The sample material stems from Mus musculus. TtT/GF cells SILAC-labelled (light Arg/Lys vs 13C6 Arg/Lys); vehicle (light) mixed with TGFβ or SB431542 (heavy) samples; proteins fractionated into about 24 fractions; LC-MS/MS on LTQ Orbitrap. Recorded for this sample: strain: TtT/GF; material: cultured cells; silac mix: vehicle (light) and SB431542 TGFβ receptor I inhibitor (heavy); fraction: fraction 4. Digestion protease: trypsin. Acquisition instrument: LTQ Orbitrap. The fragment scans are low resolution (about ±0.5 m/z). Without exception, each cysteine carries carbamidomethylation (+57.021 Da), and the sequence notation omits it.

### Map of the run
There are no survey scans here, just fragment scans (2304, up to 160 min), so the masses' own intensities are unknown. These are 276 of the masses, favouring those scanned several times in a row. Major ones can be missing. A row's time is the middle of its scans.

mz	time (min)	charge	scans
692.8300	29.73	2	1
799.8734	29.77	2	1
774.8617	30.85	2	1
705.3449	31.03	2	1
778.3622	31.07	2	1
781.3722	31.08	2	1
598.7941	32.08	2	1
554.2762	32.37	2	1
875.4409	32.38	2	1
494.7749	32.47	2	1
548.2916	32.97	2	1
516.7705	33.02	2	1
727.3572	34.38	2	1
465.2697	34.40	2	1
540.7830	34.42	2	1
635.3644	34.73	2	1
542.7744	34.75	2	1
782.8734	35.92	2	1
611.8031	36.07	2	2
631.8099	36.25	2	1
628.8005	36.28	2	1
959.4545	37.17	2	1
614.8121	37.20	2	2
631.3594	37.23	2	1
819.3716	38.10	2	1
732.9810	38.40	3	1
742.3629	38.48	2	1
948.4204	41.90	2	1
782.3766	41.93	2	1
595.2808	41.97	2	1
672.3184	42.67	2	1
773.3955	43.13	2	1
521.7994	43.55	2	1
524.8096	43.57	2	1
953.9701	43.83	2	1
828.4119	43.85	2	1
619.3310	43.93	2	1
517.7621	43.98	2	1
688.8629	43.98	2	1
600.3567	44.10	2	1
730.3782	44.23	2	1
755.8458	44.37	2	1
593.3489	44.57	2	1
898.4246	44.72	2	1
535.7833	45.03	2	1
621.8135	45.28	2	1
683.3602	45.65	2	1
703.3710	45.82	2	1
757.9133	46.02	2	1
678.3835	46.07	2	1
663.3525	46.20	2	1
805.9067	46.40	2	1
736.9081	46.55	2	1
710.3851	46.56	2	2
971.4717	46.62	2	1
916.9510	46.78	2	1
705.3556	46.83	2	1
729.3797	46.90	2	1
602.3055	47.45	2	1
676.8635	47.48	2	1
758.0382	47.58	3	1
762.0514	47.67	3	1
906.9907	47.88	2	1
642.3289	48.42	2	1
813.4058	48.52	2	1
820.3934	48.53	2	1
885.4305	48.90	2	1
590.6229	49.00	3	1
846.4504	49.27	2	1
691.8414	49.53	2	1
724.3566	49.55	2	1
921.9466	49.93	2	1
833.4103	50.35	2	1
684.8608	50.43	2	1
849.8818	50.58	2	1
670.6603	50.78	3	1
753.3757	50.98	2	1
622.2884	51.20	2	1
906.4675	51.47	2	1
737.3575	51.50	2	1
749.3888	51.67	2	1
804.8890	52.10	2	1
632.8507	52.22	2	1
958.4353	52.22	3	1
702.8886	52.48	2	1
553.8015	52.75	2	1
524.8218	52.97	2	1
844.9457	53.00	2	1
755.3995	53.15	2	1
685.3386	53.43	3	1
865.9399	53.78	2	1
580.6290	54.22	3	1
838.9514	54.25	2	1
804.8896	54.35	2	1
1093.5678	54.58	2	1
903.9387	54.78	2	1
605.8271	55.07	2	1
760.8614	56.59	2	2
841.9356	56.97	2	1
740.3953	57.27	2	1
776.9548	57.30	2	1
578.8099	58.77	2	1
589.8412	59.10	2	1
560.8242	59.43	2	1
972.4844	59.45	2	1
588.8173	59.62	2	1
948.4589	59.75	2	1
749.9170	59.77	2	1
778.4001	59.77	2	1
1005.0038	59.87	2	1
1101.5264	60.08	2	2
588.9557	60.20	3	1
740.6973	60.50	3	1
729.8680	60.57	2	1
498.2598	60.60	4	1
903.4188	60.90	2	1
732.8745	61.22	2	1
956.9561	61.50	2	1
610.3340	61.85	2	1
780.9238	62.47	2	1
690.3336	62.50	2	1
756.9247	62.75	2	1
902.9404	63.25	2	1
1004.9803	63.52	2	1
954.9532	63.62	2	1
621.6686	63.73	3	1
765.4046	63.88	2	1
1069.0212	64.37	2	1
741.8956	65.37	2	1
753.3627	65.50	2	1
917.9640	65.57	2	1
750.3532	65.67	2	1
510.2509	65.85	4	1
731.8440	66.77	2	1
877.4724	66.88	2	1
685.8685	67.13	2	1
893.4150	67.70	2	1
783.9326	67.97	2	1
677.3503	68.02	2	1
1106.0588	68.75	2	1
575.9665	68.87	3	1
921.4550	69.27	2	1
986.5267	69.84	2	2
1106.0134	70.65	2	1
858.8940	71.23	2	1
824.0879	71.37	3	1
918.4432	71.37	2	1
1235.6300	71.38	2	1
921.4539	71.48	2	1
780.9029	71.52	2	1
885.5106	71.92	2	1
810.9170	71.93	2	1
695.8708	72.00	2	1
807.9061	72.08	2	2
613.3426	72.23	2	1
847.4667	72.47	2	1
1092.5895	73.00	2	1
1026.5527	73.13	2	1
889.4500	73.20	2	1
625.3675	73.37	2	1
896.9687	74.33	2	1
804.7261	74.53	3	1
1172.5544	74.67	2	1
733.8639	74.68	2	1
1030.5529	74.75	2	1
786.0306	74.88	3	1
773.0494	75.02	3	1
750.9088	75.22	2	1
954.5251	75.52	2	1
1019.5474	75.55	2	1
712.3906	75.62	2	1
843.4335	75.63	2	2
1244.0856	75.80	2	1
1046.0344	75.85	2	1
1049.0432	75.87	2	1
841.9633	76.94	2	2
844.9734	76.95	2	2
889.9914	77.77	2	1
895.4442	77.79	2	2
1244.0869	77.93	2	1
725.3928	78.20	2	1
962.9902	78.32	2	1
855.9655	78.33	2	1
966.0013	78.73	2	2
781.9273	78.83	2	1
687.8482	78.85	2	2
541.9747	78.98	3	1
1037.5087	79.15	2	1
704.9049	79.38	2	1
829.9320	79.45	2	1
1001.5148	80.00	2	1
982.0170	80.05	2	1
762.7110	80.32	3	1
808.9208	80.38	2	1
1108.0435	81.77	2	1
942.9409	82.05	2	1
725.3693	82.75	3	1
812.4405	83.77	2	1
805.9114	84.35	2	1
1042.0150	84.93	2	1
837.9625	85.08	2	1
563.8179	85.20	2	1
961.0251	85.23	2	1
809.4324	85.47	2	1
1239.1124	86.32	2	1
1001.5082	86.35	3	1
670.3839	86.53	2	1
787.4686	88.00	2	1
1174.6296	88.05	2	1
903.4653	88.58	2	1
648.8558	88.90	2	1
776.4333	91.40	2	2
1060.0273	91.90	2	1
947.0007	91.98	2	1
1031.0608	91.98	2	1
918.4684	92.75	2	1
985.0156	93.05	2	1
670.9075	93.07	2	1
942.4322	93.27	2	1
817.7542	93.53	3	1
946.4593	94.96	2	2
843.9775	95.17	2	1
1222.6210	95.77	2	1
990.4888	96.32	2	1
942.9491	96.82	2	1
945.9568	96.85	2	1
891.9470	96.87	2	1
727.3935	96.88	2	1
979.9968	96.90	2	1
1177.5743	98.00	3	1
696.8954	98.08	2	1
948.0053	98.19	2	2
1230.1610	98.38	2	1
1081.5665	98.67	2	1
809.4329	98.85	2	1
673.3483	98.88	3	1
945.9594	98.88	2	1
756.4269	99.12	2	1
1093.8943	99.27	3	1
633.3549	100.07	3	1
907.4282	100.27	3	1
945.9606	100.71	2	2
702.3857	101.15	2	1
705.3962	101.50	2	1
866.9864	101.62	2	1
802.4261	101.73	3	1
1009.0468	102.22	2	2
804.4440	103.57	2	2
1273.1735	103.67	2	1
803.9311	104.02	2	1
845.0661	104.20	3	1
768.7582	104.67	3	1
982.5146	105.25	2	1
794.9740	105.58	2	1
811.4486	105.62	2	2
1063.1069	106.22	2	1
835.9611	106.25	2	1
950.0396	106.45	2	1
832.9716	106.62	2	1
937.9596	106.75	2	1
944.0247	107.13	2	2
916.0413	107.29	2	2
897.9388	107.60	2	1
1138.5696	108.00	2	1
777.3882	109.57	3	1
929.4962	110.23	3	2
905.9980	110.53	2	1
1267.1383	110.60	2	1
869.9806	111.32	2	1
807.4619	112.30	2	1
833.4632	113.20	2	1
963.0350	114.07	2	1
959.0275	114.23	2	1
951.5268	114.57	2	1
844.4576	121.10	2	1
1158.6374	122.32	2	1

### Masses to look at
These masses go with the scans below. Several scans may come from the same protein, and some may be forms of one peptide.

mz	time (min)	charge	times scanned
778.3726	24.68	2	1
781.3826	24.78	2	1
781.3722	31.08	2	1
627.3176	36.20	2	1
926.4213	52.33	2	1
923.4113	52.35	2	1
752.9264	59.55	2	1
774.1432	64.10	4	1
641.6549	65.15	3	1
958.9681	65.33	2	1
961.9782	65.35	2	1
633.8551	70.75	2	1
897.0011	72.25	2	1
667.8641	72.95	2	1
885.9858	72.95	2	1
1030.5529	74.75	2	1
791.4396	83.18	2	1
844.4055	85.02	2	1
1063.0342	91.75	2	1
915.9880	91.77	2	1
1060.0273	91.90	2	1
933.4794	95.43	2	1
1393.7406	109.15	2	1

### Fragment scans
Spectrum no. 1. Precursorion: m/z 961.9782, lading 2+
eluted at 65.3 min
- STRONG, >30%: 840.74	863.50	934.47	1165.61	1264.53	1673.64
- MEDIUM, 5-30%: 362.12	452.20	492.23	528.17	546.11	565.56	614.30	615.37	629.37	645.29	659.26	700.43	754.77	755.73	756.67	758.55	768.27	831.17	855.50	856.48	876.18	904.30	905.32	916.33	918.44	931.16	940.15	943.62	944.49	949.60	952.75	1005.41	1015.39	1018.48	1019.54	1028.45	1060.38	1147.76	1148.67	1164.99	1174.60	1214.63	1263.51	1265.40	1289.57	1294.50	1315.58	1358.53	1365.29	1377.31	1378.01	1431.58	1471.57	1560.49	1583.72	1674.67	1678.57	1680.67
Identified fragments: 492.23 [y4]; 629.37 [y5 +H]; 700.43 [y6 +A]; 863.50 [y7 +Y]; 934.47 [y8 +A]; 1005.41 [y9 +A]; 1165.61 [y10 +C]; 1264.53 [y11 +V]; 754.77 [y13^2 +MI]; 1680.67 [y15 +GD]; 840.74 [y15^2]; 546.11 [b5]; 659.26 [b6 +I]; 758.55 [b7 +V]; 918.44 [b8 +C]; 1060.38 [b10 +AA]; 1294.50 [b12 +YA]; 1431.58 [b13 +H]; 1560.49 [b14 +E]; 1673.64 [b15 +L]; 528.17 [b5-H2O]; 1265.40 [y11 M+1]; 1674.67 [b15 M+1]
Potential peptides:
* IEGDMIVCAAYAHELPK[+6.0201] - 99%
Protein: Large ribosomal subunit protein uL18 (Rpl5, P47962)

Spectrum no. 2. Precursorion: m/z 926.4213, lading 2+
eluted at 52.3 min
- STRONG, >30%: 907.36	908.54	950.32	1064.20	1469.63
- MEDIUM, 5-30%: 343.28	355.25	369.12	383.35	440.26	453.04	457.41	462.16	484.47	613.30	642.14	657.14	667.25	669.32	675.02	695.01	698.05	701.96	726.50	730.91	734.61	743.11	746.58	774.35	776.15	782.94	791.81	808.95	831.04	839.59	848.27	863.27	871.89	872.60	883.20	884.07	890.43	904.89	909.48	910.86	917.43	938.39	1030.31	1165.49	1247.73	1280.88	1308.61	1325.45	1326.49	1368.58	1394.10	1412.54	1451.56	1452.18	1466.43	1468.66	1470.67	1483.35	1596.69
Identified fragments: 369.12 [y3 +MGR[+6.0201]]; 613.30 [y5 +ED]; 776.15 [y6 +Y]; 863.27 [y7 +S]; 950.32 [y8 +S]; 1064.20 [y9 +N]; 1165.49 [y10 +T]; 1325.45 [y11 +C]; 1412.54 [y12 +S]; 1469.63 [y13 +G]; 791.81 [y14^2 +I]; 848.27 [y15^2 +L]; 383.35 [b4]; 440.26 [b5 +G]; 1368.58 [b13]; 1451.56 [y13-H2O]; 669.32 [b7-H2O]; 1466.43 [b14-NH3]; 1596.69 [b15-H2O]; 355.25 [a4]; 917.43 [prec-H2O^2]; 1326.49 [y11 M+1]; 1470.67 [y13 M+1]
Potential peptides:
* VGLIGSCTNSSYEDMGR[+6.0201] - 99%
Protein: Aconitate hydratase, mitochondrial (Aco2, Q99KI0)

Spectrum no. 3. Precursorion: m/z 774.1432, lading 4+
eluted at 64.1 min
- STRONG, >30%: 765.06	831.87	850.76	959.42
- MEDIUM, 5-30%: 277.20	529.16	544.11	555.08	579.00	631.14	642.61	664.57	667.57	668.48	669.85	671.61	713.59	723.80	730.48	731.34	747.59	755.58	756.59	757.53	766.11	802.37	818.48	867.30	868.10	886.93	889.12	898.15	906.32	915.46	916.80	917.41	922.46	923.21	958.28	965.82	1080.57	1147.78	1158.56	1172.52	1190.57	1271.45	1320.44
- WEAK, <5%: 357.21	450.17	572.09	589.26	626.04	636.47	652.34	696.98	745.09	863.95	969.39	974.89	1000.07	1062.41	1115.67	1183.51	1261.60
Identified fragments: 626.04 [y10^2]; 831.87 [y14^2]; 555.08 [y14^3]; 867.30 [y15^2 +A]; 579.00 [y15^3]; 850.76 [y22^3]; 889.12 [y23^3 +D]; 544.11 [b5]; 1261.60 [b11]; 765.06 [b14^2 +VAP]; 922.46 [b17^2 +DTV]; 636.47 [y5-H2O]; 863.95 [b16-H2O^2]; 916.80 [y16^2 or y24-H2O^3]; 965.82 [y25^3 or b26-H2O^3]
Potential peptides:
* VVETDPSPYCIVAPDTVIHCEGEPIK[+6.0201]R[+6.0201] - 99%
Protein: Transitional endoplasmic reticulum ATPase (Vcp, Q01853)

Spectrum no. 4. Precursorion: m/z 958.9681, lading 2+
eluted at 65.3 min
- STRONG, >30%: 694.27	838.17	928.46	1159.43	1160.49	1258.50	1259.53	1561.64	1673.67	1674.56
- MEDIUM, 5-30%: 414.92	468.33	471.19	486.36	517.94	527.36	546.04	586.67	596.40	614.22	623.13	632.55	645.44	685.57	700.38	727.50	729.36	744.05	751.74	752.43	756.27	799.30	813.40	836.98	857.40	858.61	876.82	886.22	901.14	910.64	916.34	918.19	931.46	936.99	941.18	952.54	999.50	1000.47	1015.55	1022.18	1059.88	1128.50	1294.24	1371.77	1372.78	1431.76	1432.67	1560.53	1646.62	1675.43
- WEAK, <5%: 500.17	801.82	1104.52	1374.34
Compared with scan 1, this peptide measures about 6.02 Da lighter. Recurring here: that scan's b5, b8, b13, b14 and b15. Shifted by that mass: that scan's y4 to 486.36, y5 to 623.13, y6 to 694.27, y7 to 857.40, y8 to 928.46.
Identified fragments: 486.36 [y4]; 623.13 [y5 +H]; 694.27 [y6 +A]; 857.40 [y7 +Y]; 928.46 [y8 +A]; 999.50 [y9 +A]; 500.17 [y9^2]; 1159.43 [y10 +C]; 1258.50 [y11 +V]; 1371.77 [y12 +I]; 751.74 [y13^2 +M]; 838.17 [y15^2 +GD]; 414.92 [b4]; 546.04 [b5 +M]; 918.19 [b8 +IVC]; 1431.76 [b13]; 1560.53 [b14 +E]; 1673.67 [b15 +L]; 1000.47 [y9 M+1]; 1160.49 [y10 M+1]; 1259.53 [y11 M+1]; 1372.78 [y12 M+1]
Potential peptides:
* IEGDMIVCAAYAHELPK - 99%
Protein: Large ribosomal subunit protein uL18 (Rpl5, P47962)

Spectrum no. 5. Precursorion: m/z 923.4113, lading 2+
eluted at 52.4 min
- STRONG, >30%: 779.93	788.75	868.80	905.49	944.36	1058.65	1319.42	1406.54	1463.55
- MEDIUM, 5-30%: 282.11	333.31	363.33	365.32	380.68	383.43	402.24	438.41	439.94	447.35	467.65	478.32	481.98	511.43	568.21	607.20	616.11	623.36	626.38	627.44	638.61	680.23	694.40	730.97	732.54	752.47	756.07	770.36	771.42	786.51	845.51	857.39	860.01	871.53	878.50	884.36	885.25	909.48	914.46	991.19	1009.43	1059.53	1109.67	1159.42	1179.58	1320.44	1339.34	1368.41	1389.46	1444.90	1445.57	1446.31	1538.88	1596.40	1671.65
Relative to scan 2, this peptide measures about 6.02 Da lighter. Shared peaks include scan 2's b4 and b13. Shifted by that mass: that scan's y3 to 363.33, y5 to 607.20, y6 to 770.36, y7 to 857.39, y8 to 944.36.
Identified fragments: 363.33 [y3 +MGR]; 478.32 [y4 +D]; 607.20 [y5 +E]; 770.36 [y6 +Y]; 857.39 [y7 +S]; 944.36 [y8 +S]; 1058.65 [y9 +N]; 1159.42 [y10 +T]; 1319.42 [y11 +C]; 1406.54 [y12 +S]; 1463.55 [y13 +G]; 732.54 [y13^2]; 788.75 [y14^2 +I]; 845.51 [y15^2 +L]; 383.43 [b4]; 1368.41 [b13]; 1671.65 [b16 +DMG]; 1389.46 [y12-NH3]; 1445.57 [y13-H2O]; 779.93 [y14-H2O^2]; 365.32 [b4-H2O]; 884.36 [b9-H2O]; 914.46 [prec-H2O^2]; 771.42 [y6 M+1]; 885.25 [b9-H2O M+1]; 1320.44 [y11 M+1]
Potential peptides:
* VGLIGSCTNSSYEDMGR - 99%
Protein: Aconitate hydratase, mitochondrial (Aco2, Q99KI0)

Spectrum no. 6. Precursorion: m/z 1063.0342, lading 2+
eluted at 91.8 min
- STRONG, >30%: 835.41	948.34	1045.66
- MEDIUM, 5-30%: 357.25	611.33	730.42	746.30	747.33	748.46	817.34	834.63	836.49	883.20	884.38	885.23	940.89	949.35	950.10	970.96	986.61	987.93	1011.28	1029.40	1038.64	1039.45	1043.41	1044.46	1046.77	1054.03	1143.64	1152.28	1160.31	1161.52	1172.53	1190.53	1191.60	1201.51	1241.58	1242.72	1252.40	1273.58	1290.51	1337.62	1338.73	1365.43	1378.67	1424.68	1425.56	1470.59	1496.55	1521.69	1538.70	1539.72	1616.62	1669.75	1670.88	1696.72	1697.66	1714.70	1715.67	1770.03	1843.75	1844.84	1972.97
Identified fragments: 611.33 [y5]; 748.46 [y6 +H]; 835.41 [y7 +S]; 948.34 [y8 +L]; 1190.53 [y10 +EL]; 1337.62 [y11 +F]; 1424.68 [y12 +S]; 1538.70 [y13 +N]; 1669.75 [y14 +M]; 885.23 [y15^2 +V]; 357.25 [b3 +NIE]; 1290.51 [b11]; 1714.70 [b15]; 1843.75 [b16 +E]; 1972.97 [b17 +E]; 730.42 [y6-H2O]; 817.34 [y7-H2O]; 1043.41 [y9-H2O]; 1044.46 [y9-NH3]; 1172.53 [y10-H2O]; 1521.69 [y13-NH3]; 1160.31 [b10-NH3]; 1273.58 [b11-NH3]; 1496.55 [b13-H2O]; 1696.72 [b15-H2O]; 1054.03 [prec-H2O^2]; 836.49 [y7 M+1]; 949.35 [y8 M+1]; 1191.60 [y10 M+1]; 1338.73 [y11 M+1]; 1425.56 [y12 M+1]; 1539.72 [y13 M+1]; 1670.88 [y14 M+1]; 1697.66 [b15-H2O M+1]; 1715.67 [b15 M+1]; 1844.84 [b16 M+1]
Potential peptides:
* NIEVMNSFELLSHTVEEK[+6.0201] - 99%
Protein: COP9 signalosome complex subunit 6 (Cops6, O88545)

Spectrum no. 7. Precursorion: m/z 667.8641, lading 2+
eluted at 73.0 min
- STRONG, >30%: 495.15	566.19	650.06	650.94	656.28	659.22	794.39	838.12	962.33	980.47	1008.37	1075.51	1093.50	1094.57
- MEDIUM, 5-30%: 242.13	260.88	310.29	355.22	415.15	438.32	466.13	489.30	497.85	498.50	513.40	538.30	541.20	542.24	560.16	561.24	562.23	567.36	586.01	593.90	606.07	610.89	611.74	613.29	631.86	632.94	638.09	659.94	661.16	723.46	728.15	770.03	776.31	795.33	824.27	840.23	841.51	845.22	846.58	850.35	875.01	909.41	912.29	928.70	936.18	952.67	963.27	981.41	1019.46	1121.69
Identified fragments: 438.32 [y3 +QER[+6.0201]]; 495.15 [y4 +G]; 566.19 [y5 +A]; 794.39 [y7 +DI]; 980.47 [y8 +W]; 1093.50 [y9 +L]; 242.13 [b2 +LQ]; 355.22 [b3 +L]; 541.20 [b4 +W]; 656.28 [b5 +D]; 776.31 [y7-H2O]; 659.22 [prec-H2O^2]; 567.36 [y5 M+1]; 795.33 [y7 M+1]; 981.41 [y8 M+1]; 1094.57 [y9 M+1]
Potential peptides:
* LQLWDIAGQER[+6.0201] - 99%
Protein: Ras-related protein Rab-7L1 (Rab29, Q91YQ1) (or a close relative)

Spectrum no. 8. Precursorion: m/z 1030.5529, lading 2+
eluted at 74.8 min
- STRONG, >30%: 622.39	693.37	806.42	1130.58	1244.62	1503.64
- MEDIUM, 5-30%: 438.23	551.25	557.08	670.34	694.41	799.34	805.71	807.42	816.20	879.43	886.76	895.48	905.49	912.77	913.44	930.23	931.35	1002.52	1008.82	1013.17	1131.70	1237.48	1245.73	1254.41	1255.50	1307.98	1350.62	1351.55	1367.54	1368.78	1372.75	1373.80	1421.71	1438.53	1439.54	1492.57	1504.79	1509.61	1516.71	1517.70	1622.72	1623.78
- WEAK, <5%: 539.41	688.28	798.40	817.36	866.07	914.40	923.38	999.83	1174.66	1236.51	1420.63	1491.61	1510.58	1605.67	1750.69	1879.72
Identified fragments: 438.23 [y3 +QER[+6.0201]]; 551.25 [y4 +L]; 622.39 [y5 +A]; 693.37 [y6 +A]; 806.42 [y7 +L]; 905.49 [y8 +V]; 1130.58 [y10 +PQ]; 1244.62 [y11 +N]; 1372.75 [y12 +Q]; 1503.64 [y13 +M]; 866.07 [y15^2 +QV]; 923.38 [y16^2 +D]; 557.08 [b5]; 688.28 [b6 +M]; 816.20 [b7 +Q]; 930.23 [b8 +N]; 1254.41 [b11 +PQV]; 1367.54 [b12 +L]; 1438.53 [b13 +A]; 1509.61 [b14 +A]; 1622.72 [b15 +L]; 1750.69 [b16 +Q]; 1879.72 [b17 +E]; 670.34 [b6-H2O]; 798.40 [b7-H2O]; 799.34 [b7-NH3]; 913.44 [b8-NH3]; 1236.51 [b11-H2O]; 1237.48 [b11-NH3]; 1350.62 [b12-NH3]; 1420.63 [b13-H2O]; 1421.71 [b13-NH3]; 1491.61 [b14-H2O]; 1492.57 [b14-NH3]; 1605.67 [b15-NH3]; 694.41 [y6 M+1]; 807.42 [y7 M+1]; 817.36 [b7 M+1]; 914.40 [b8-NH3 M+1]; 931.35 [b8 M+1]; 1131.70 [y10 M+1]; 1245.73 [y11 M+1]; 1255.50 [b11 M+1]; 1351.55 [b12-NH3 M+1]; 1373.80 [y12 M+1]; 1439.54 [b13 M+1]; 1504.79 [y13 M+1]; 1510.58 [b14 M+1]; 1623.78 [b15 M+1]
Potential peptides:
* LTDQVMQNPQVLAALQER[+6.0201] - 99%
Protein: Nucleosome assembly protein 1-like 4 (Nap1l4, Q78ZA7)

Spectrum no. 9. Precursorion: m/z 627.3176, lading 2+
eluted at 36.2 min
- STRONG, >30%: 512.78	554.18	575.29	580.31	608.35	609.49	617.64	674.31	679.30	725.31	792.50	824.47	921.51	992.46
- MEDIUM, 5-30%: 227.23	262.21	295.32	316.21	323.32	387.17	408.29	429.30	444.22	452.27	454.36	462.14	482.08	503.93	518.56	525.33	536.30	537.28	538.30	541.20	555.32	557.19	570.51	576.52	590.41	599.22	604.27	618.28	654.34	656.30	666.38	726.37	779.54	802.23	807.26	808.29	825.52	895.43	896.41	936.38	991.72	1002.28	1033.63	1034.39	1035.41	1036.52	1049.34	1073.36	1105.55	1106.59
Identified fragments: 323.32 [y3 +AAR[+6.0201]]; 452.27 [y4 +E]; 580.31 [y5 +Q]; 679.30 [y6 +V]; 792.50 [y7 +L]; 921.51 [y8 +E]; 992.46 [y9 +A]; 262.21 [b2 +TC]; 462.14 [b4 +AE]; 575.29 [b5 +L]; 674.31 [b6 +V]; 802.23 [b7 +Q]; 1073.36 [b10 +EAA]; 444.22 [b4-H2O]; 557.19 [b5-H2O]; 656.30 [b6-H2O]; 618.28 [prec-H2O^2]
Potential peptides:
* TCAELVQEAAR[+6.0201] - 99%
Protein: Deaminated glutathione amidase (Nit1, Q8VDK1)

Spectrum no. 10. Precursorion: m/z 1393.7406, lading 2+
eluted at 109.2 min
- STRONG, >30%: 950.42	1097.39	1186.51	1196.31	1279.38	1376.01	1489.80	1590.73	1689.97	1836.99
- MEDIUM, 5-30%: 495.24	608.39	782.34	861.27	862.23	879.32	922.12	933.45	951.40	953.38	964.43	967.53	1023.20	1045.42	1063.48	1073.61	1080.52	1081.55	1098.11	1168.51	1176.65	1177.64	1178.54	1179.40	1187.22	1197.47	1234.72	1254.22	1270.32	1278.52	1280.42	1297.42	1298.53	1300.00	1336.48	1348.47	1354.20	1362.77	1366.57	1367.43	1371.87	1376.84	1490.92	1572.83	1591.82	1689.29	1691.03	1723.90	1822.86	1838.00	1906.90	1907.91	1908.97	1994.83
Identified fragments: 495.24 [y5]; 608.39 [y6 +I]; 964.43 [y10]; 1063.48 [y11 +V]; 1176.65 [y12 +I]; 1489.80 [y15 +SPE]; 1590.73 [y16 +T]; 1689.97 [y17 +V]; 1836.99 [y18 +F]; 1907.91 [y19 +A]; 1023.20 [y20^2 +H]; 1073.61 [y21^2 +T]; 1186.51 [y23^2 +PE]; 879.32 [b8]; 950.42 [b9 +A]; 1097.39 [b10 +F]; 1196.31 [b11 +V]; 1297.42 [b12 +T]; 1723.90 [b16]; 1822.86 [b17 +V]; 1994.83 [b19 +TA]; 1572.83 [y16-H2O]; 1177.64 [y23-H2O^2]; 1234.72 [y24-H2O^2]; 1270.32 [y25-H2O^2]; 861.27 [b8-H2O]; 933.45 [b9-NH3]; 1080.52 [b10-NH3]; 1179.40 [b11-NH3]; 1366.57 [b13-H2O]; 1906.90 [b18-NH3]; 953.38 [b18-H2O^2]; 1168.51 [a11]; 1279.38 [y25^2 or b12-H2O]; 951.40 [b9 M+1]; 1197.47 [b11 M+1]; 1298.53 [b12 M+1]; 1367.43 [b13-H2O M+1]; 1490.92 [y15 M+1]; 1591.82 [y16 M+1]; 1691.03 [y17 M+1]; 1838.00 [y18 M+1]; 1908.97 [y19 M+1]
Potential peptides:
* NDANPETHAFVTSPEIVTALAIAGTLK[+6.0201] - 99%
Protein: Aconitate hydratase, mitochondrial (Aco2, Q99KI0)

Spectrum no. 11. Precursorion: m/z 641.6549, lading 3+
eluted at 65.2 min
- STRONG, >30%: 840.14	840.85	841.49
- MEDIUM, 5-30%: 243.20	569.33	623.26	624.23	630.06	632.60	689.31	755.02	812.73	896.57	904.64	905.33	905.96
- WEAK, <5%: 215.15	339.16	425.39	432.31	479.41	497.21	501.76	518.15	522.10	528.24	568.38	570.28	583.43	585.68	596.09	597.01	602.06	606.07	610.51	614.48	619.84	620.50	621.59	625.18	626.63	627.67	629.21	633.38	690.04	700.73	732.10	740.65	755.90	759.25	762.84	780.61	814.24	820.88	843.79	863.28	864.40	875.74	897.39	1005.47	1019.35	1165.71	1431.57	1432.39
Same neutral mass as scan 1, at another charge and at about the same time. Shared peaks include scan 1's y5, y7, y9, y13^2 and y15^2.
Identified fragments: 629.21 [y5]; 863.28 [y7 +YA]; 1005.47 [y9 +AA]; 632.60 [y11^2 +VC]; 689.31 [y12^2 +I]; 755.02 [y13^2 +M]; 812.73 [y14^2 +D]; 840.85 [y15^2 +G]; 905.33 [y16^2 +E]; 243.20 [b2 +IE]; 896.57 [y16-H2O^2]; 215.15 [a2]; 864.40 [y7 M+1]
Potential peptides:
* IEGDMIVCAAYAHELPK[+6.0201] - 99%
Protein: Large ribosomal subunit protein uL18 (Rpl5, P47962)

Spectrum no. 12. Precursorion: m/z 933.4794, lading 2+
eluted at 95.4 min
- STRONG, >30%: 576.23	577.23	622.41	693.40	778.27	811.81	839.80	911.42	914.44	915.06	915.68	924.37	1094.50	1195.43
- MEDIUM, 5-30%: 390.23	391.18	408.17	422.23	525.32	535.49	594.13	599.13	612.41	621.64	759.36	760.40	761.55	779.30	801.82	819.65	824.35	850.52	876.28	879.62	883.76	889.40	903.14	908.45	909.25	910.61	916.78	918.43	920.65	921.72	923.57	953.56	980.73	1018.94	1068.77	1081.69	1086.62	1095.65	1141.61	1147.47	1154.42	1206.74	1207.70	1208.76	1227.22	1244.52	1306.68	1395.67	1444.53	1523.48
Identified fragments: 422.23 [y3 +LQR[+6.0201]]; 622.41 [y5 +SL]; 693.40 [y6 +A]; 824.35 [y7 +M]; 953.56 [y8 +E]; 1081.69 [y9 +Q]; 1195.43 [y10 +N]; 1395.67 [y12 +SL]; 811.81 [y14^2 +VQ]; 1244.52 [b11]; 1444.53 [b13 +SL]; 924.37 [prec-H2O^2]
Potential peptides:
* NEVQSLNQEMASLLQR[+6.0201] - 99%
Protein: Golgin subfamily A member 5 (Golga5, Q9QYE6)

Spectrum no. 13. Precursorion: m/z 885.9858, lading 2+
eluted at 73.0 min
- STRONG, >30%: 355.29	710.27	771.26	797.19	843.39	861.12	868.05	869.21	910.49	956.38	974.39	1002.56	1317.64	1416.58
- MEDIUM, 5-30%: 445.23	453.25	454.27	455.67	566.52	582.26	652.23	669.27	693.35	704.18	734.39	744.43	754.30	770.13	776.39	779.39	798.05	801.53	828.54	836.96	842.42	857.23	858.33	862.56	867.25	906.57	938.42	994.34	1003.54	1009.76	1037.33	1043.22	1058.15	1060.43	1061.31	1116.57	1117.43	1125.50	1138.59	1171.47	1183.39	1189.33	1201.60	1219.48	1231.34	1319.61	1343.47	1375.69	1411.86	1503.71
Identified fragments: 355.29 [y3 +SDK[+6.0201]]; 582.26 [y5 +QV]; 710.27 [y6 +Q]; 797.19 [y7 +S]; 910.49 [y8 +I]; 455.67 [y8^2]; 1138.59 [y10 +EV]; 1411.86 [y13 +TTA]; 974.39 [b9]; 1317.64 [b12 +SQQ]; 1416.58 [b13 +V]; 1503.71 [b14 +S]; 693.35 [y6-NH3]; 779.39 [y7-H2O]; 744.43 [b7-H2O]; 843.39 [b8-H2O]; 956.38 [b9-H2O]; 1171.47 [b11-H2O]; 734.39 [a7]; 798.05 [y7 M+1]
Potential peptides:
* VFLTTAEVISQQVSDK[+6.0201] - 99%
Protein: NADP-dependent malic enzyme (Me1, P06801)

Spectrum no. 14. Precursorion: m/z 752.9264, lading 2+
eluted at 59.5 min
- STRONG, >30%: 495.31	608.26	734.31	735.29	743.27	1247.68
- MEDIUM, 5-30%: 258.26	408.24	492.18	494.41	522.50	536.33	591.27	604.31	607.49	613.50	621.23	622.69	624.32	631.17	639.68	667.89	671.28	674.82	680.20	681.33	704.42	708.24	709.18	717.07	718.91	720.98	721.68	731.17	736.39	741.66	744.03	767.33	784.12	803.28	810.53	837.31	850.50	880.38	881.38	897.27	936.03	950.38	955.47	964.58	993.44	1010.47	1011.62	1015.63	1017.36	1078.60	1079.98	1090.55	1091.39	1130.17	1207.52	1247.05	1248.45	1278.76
Identified fragments: 408.24 [y3 +NIR[+6.0201]]; 495.31 [y4 +S]; 608.26 [y5 +I]; 721.68 [y6 +I]; 850.50 [y7 +E]; 964.58 [y8 +N]; 1078.60 [y9 +N]; 1207.52 [y10 +E]; 604.31 [y10^2]; 1278.76 [y11 +A]; 897.27 [b8]; 1010.47 [b9 +I]; 591.27 [y5-NH3]; 704.42 [y6-NH3]; 767.33 [b7-NH3]; 880.38 [b8-NH3]; 993.44 [b9-NH3]; 1011.62 [b9 M+1]
Potential peptides:
* LLAENNEIISNIR[+6.0201] - 99%
Protein: Alpha-mannosidase 2 (Man2a1, P27046)

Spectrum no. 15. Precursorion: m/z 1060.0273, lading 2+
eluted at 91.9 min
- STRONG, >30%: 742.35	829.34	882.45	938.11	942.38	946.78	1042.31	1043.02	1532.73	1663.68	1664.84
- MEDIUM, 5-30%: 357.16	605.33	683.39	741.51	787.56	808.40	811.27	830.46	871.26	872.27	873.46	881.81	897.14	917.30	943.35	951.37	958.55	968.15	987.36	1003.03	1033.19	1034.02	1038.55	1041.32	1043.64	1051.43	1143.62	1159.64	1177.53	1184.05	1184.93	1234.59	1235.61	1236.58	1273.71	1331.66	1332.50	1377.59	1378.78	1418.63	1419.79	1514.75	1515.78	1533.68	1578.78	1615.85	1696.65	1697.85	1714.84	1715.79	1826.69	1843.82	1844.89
Relative to scan 6, the neutral mass is about 6.01 Da lighter. The peaks in common include that scan's b3, b15 and b16. Shifted by that mass: that scan's y5 to 605.33, y6 to 742.35, y7 to 829.34, y8 to 942.38, y11 to 1331.66.
Identified fragments: 605.33 [y5]; 742.35 [y6 +H]; 829.34 [y7 +S]; 942.38 [y8 +L]; 1331.66 [y11 +FEL]; 1418.63 [y12 +S]; 1532.73 [y13 +N]; 1663.68 [y14 +M]; 946.78 [y16^2 +EV]; 1003.03 [y17^2 +I]; 357.16 [b3 +NIE]; 1177.53 [b10]; 1377.59 [b12 +LS]; 1514.75 [b13 +H]; 1615.85 [b14 +T]; 808.40 [b14^2]; 1714.84 [b15 +V]; 1843.82 [b16 +E]; 1038.55 [y9-NH3]; 683.39 [b6-H2O]; 917.30 [b8-H2O]; 1697.85 [b15-NH3]; 830.46 [y7 M+1]; 943.35 [y8 M+1]; 1419.79 [y12 M+1]; 1515.78 [b13 M+1]; 1533.68 [y13 M+1]; 1664.84 [y14 M+1]; 1715.79 [b15 M+1]; 1844.89 [b16 M+1]
Potential peptides:
* NIEVMNSFELLSHTVEEK - 99%
Protein: COP9 signalosome complex subunit 6 (Cops6, O88545)

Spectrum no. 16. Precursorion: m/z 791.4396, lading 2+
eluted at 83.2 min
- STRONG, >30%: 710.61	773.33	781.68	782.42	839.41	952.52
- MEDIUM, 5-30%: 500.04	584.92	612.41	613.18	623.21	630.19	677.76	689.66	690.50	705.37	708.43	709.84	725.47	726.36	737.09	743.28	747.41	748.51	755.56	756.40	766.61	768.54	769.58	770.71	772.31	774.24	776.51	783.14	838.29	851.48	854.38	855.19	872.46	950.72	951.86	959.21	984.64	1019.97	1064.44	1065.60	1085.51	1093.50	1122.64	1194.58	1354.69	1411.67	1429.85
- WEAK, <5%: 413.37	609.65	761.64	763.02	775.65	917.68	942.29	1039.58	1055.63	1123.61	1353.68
Identified fragments: 413.37 [y3 +FLK[+6.0201]]; 710.61 [y6 +SPL]; 839.41 [y7 +E]; 952.52 [y8 +I]; 1065.60 [y9 +I]; 1194.58 [y10 +E]; 1354.69 [y11 +C]; 677.76 [y11^2]; 630.19 [b5]; 743.28 [b6 +I]; 872.46 [b7 +E]; 500.04 [b4-NH3]; 613.18 [b5-NH3]; 726.36 [b6-NH3]; 854.38 [b7-H2O]; 942.29 [b8-NH3]; 1411.67 [b12-H2O]; 782.42 [prec-H2O^2]
Potential peptides:
* QVCEIIESPLFLK[+6.0201] - 99%
Protein: COP9 signalosome complex subunit 6 (Cops6, O88545)

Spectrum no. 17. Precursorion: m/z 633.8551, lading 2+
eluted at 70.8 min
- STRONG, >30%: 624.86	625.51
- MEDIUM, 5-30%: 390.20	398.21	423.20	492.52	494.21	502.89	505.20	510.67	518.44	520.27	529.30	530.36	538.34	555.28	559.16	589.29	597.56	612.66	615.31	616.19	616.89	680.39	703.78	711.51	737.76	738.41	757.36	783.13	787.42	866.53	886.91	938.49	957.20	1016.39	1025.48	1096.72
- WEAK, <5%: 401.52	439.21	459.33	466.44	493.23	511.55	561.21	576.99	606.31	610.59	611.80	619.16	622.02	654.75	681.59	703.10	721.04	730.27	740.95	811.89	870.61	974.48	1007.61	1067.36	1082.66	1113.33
Identified fragments: 423.20 [y3 +IER[+6.0201]]; 538.34 [y4 +D]; 738.41 [y6 +LS]; 938.49 [y8 +SL]; 1025.48 [y9 +S]; 1096.72 [y10 +A]; 529.30 [b6]; 520.27 [y4-H2O]; 1007.61 [y9-H2O]; 398.21 [b5-H2O]; 711.51 [b8-H2O]; 624.86 [prec-H2O^2]; 530.36 [b6 M+1]
Potential peptides:
* IGASSLLSDIER[+6.0201] - 99%
Protein: Deoxyribose-phosphate aldolase (Dera, Q91YP3)

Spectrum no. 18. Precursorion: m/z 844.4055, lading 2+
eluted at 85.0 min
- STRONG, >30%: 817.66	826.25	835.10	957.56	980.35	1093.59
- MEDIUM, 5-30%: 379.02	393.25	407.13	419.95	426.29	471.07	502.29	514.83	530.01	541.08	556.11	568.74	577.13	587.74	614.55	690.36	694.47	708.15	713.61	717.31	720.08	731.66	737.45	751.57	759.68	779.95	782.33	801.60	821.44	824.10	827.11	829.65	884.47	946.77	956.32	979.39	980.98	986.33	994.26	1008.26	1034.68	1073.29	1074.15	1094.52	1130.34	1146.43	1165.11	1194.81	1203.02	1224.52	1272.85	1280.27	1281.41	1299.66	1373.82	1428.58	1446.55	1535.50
Identified fragments: 502.29 [y4]; 817.66 [y7 +DSL]; 980.35 [y8 +Y]; 1093.59 [y9 +I]; 1224.52 [y10 +M]; 1281.41 [y11 +G]; 1428.58 [y12 +F]; 407.13 [b4]; 708.15 [b7 +GMI]; 986.33 [b9 +YD]; 1073.29 [b10 +S]; 1535.50 [b14]; 577.13 [b6-H2O]; 690.36 [b7-H2O]; 1446.55 [b13-H2O]; 379.02 [a4]; 835.10 [prec-H2O^2]; 1074.15 [b10 M+1]; 1094.52 [y9 M+1]
Potential peptides:
* TTGFGMIYDSLDYAK[+6.0201] - 99%
Protein: Small ribosomal subunit protein eS24 (Rps24, P62849)

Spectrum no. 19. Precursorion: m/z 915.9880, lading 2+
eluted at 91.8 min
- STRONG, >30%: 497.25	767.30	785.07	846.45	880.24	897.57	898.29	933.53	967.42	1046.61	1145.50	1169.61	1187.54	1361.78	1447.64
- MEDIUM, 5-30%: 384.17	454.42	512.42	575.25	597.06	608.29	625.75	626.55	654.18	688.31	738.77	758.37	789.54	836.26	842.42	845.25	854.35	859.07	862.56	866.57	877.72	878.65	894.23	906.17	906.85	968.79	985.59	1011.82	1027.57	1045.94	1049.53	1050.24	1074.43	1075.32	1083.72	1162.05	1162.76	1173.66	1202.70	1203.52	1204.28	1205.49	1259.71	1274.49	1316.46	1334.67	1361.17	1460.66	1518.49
Identified fragments: 384.17 [y3 +ACK[+6.0201]]; 497.25 [y4 +I]; 789.54 [y6 +YE]; 846.45 [y7 +G]; 933.53 [y8 +S]; 1046.61 [y9 +I]; 1145.50 [y10 +V]; 1274.49 [y11 +E]; 1361.78 [y12 +S]; 1460.66 [y13 +V]; 898.29 [b9]; 985.59 [b10 +S]; 1334.67 [b13 +GYE]; 1447.64 [b14 +I]; 608.29 [y5-H2O]; 767.30 [b8-H2O]; 967.42 [b10-H2O]; 1187.54 [b12-H2O]; 906.85 [prec-H2O^2]
Potential peptides:
* IGLSVSEVISGYEIACK[+6.0201] - 99%
Protein: T-complex protein 1 subunit theta (Cct8, P42932)

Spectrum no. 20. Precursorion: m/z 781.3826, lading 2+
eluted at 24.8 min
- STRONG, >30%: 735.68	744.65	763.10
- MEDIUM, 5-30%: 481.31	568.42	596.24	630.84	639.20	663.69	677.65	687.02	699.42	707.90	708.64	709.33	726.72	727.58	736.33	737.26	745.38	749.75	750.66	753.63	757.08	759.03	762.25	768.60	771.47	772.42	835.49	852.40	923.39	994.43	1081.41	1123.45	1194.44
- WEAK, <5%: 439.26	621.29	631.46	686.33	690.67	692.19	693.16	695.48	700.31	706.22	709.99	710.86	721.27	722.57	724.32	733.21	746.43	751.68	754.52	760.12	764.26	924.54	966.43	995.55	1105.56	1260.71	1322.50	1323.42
Identified fragments: 481.31 [y4]; 596.24 [y5 +D]; 724.32 [y6 +Q]; 852.40 [y7 +Q]; 923.39 [y8 +A]; 994.43 [y9 +A]; 1123.45 [y10 +E]; 630.84 [y11^2 +H]; 639.20 [b6]; 966.43 [b9 +AQQ]; 1081.41 [b10 +D]; 1194.44 [b11 +L]; 1322.50 [b12 +Q]; 706.22 [y6-H2O]; 1105.56 [y10-H2O]; 621.29 [b6-H2O]; 692.19 [b7-H2O]; 924.54 [y8 M+1]; 995.55 [y9 M+1]; 1323.42 [b12 M+1]
Potential peptides:
* TAEHEAAQQDLQSK[+6.0201] - 99%
Protein: Kinectin (Ktn1, Q61595)

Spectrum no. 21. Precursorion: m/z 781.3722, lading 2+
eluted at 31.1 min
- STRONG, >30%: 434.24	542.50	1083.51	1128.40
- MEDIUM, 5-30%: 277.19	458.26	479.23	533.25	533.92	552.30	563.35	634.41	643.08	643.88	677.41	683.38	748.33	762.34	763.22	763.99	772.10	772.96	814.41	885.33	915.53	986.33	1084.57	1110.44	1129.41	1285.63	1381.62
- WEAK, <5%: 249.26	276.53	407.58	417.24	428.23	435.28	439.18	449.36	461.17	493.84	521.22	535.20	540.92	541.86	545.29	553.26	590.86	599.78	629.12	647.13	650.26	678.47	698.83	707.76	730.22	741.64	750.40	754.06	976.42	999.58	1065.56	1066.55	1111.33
Identified fragments: 434.24 [y4]; 563.35 [y5 +E]; 677.41 [y6 +N]; 814.41 [y7 +H]; 915.53 [y8 +T]; 458.26 [y8^2]; 493.84 [y9^2 +A]; 1083.51 [y10 +P]; 542.50 [y10^2]; 599.78 [y11^2 +D]; 1285.63 [y12 +S]; 643.08 [y12^2]; 277.19 [b2 +FE]; 479.23 [b4 +SD]; 647.13 [b6 +PA]; 748.33 [b7 +T]; 885.33 [b8 +H]; 1128.40 [b10 +NE]; 1381.62 [b13 +PGV]; 417.24 [y4-NH3]; 545.29 [y5-H2O]; 1065.56 [y10-H2O]; 533.25 [y10-H2O^2]; 634.41 [y12-H2O^2]; 461.17 [b4-H2O]; 730.22 [b7-H2O]; 1110.44 [b10-H2O]; 249.26 [a2]; 772.10 [prec-H2O^2]; 435.28 [y4 M+1]; 678.47 [y6 M+1]; 1084.57 [y10 M+1]; 1129.41 [b10 M+1]
Potential peptides:
* FESDPATHNEPGVR[+6.0201] - 99%
Protein: Septin-11 (Septin11, Q8C1B7)

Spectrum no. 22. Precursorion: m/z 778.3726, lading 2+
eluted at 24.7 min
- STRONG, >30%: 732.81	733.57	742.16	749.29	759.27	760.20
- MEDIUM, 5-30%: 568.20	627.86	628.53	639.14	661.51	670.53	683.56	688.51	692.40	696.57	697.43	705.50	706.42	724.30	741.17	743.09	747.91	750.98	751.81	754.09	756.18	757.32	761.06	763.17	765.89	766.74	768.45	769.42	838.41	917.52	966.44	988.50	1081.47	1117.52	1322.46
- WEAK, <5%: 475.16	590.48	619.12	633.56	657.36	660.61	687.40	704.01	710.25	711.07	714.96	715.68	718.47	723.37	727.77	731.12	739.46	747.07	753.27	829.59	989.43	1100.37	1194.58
Relative to scan 20, this peptide measures about 6.02 Da lighter. Recurring here: that scan's b6, b9, b10, b11 and b12. Shifted by that mass: scan 20's y4 to 475.16, y5 to 590.48, y6 to 718.47, y8 to 917.52, y9 to 988.50.
Identified fragments: 475.16 [y4]; 590.48 [y5 +D]; 718.47 [y6 +Q]; 917.52 [y8 +AQ]; 988.50 [y9 +A]; 1117.52 [y10 +E]; 627.86 [y11^2 +H]; 568.20 [b5]; 639.14 [b6 +A]; 710.25 [b7 +A]; 838.41 [b8 +Q]; 966.44 [b9 +Q]; 1081.47 [b10 +D]; 1194.58 [b11 +L]; 1322.46 [b12 +Q]; 705.50 [b13^2 +S]; 769.42 [prec-H2O^2]; 711.07 [b7 M+1]; 989.43 [y9 M+1]
Potential peptides:
* TAEHEAAQQDLQSK - 99%
Protein: Kinectin (Ktn1, Q61595)

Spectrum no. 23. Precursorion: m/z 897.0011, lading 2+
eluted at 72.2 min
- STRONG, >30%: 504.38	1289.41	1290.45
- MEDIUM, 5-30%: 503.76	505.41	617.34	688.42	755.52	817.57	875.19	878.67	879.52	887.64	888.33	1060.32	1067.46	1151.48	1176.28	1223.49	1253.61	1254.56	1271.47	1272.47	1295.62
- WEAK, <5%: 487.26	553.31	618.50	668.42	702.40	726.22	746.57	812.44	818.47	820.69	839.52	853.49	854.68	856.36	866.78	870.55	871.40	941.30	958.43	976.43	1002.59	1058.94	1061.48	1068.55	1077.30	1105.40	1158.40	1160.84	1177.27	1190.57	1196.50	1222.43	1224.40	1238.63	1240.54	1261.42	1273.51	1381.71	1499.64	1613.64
Identified fragments: 504.38 [y4]; 617.34 [y5 +I]; 688.42 [y6 +A]; 817.57 [y7 +E]; 1067.46 [y9 +YS]; 1196.50 [y10 +E]; 1253.61 [y11 +G]; 1381.71 [y12 +Q]; 755.52 [y13^2 +Q]; 726.22 [b7]; 976.43 [b9 +YS]; 1105.40 [b10 +E]; 1176.28 [b11 +A]; 1289.41 [b12 +I]; 1499.64 [b14 +PI]; 487.26 [y4-NH3]; 958.43 [b9-H2O]; 1158.40 [b11-H2O]; 1271.47 [b12-H2O]; 1272.47 [b12-NH3]; 505.41 [y4 M+1]; 618.50 [y5 M+1]; 818.47 [y7 M+1]; 1068.55 [y9 M+1]; 1177.27 [b11 M+1]; 1254.56 [y11 M+1]; 1273.51 [b12-NH3 M+1]; 1290.45 [b12 M+1]
Potential peptides:
* VLAQQGEYSEAIPILR[+6.0201] - 99%
Protein: Peptidyl-prolyl cis-trans isomerase FKBP8 (Fkbp8, O35465)

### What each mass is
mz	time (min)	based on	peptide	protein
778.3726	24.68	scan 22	TAEHEAAQQDLQSK	Ktn1
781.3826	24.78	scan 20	TAEHEAAQQDLQSK[+6.0201]	Ktn1
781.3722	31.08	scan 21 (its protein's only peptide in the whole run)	FESDPATHNEPGVR[+6.0201]	Septin11 (rests on one peptide)
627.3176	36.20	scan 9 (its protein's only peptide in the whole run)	TCAELVQEAAR[+6.0201]	Nit1 (rests on one peptide)
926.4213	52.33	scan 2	VGLIGSCTNSSYEDMGR[+6.0201]	Aco2
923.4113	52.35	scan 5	VGLIGSCTNSSYEDMGR	Aco2
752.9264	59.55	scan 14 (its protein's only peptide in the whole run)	LLAENNEIISNIR[+6.0201]	Man2a1 (rests on one peptide)
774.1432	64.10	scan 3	VVETDPSPYCIVAPDTVIHCEGEPIK[+6.0201]R[+6.0201]	Vcp
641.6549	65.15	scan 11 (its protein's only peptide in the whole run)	IEGDMIVCAAYAHELPK[+6.0201]	Rpl5 (rests on one peptide)
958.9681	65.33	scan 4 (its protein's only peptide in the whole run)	IEGDMIVCAAYAHELPK	Rpl5 (rests on one peptide)
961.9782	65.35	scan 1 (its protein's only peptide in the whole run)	IEGDMIVCAAYAHELPK[+6.0201]	Rpl5 (rests on one peptide)
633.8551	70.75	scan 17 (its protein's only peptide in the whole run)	IGASSLLSDIER[+6.0201]	Dera (rests on one peptide)
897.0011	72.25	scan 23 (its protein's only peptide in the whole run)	VLAQQGEYSEAIPILR[+6.0201]	Fkbp8 (rests on one peptide)
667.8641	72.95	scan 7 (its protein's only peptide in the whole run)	LQLWDIAGQER[+6.0201]	Rab29 (or a close relative) (rests on one peptide)
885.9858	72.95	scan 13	VFLTTAEVISQQVSDK[+6.0201]	Me1
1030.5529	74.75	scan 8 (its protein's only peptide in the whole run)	LTDQVMQNPQVLAALQER[+6.0201]	Nap1l4 (rests on one peptide)
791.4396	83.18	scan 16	QVCEIIESPLFLK[+6.0201]	Cops6
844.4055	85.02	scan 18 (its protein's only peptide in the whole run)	TTGFGMIYDSLDYAK[+6.0201]	Rps24 (rests on one peptide)
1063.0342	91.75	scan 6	NIEVMNSFELLSHTVEEK[+6.0201]	Cops6
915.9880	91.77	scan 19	IGLSVSEVISGYEIACK[+6.0201]	Cct8
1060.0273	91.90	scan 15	NIEVMNSFELLSHTVEEK	Cops6
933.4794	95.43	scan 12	NEVQSLNQEMASLLQR[+6.0201]	Golga5
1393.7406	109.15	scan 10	NDANPETHAFVTSPEIVTALAIAGTLK[+6.0201]	Aco2

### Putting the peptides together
- Scans 2, 5 and 10: 2 peptides of Aconitate hydratase, mitochondrial (Aco2, Q99KI0). These scans cover residues 379-395 and 480-506 of its 780 residues.
- Scans 6, 15 and 16: 2 peptides of COP9 signalosome complex subunit 6 (Cops6, O88545). These scans cover residues 77-94 and 138-150 of its 324 residues.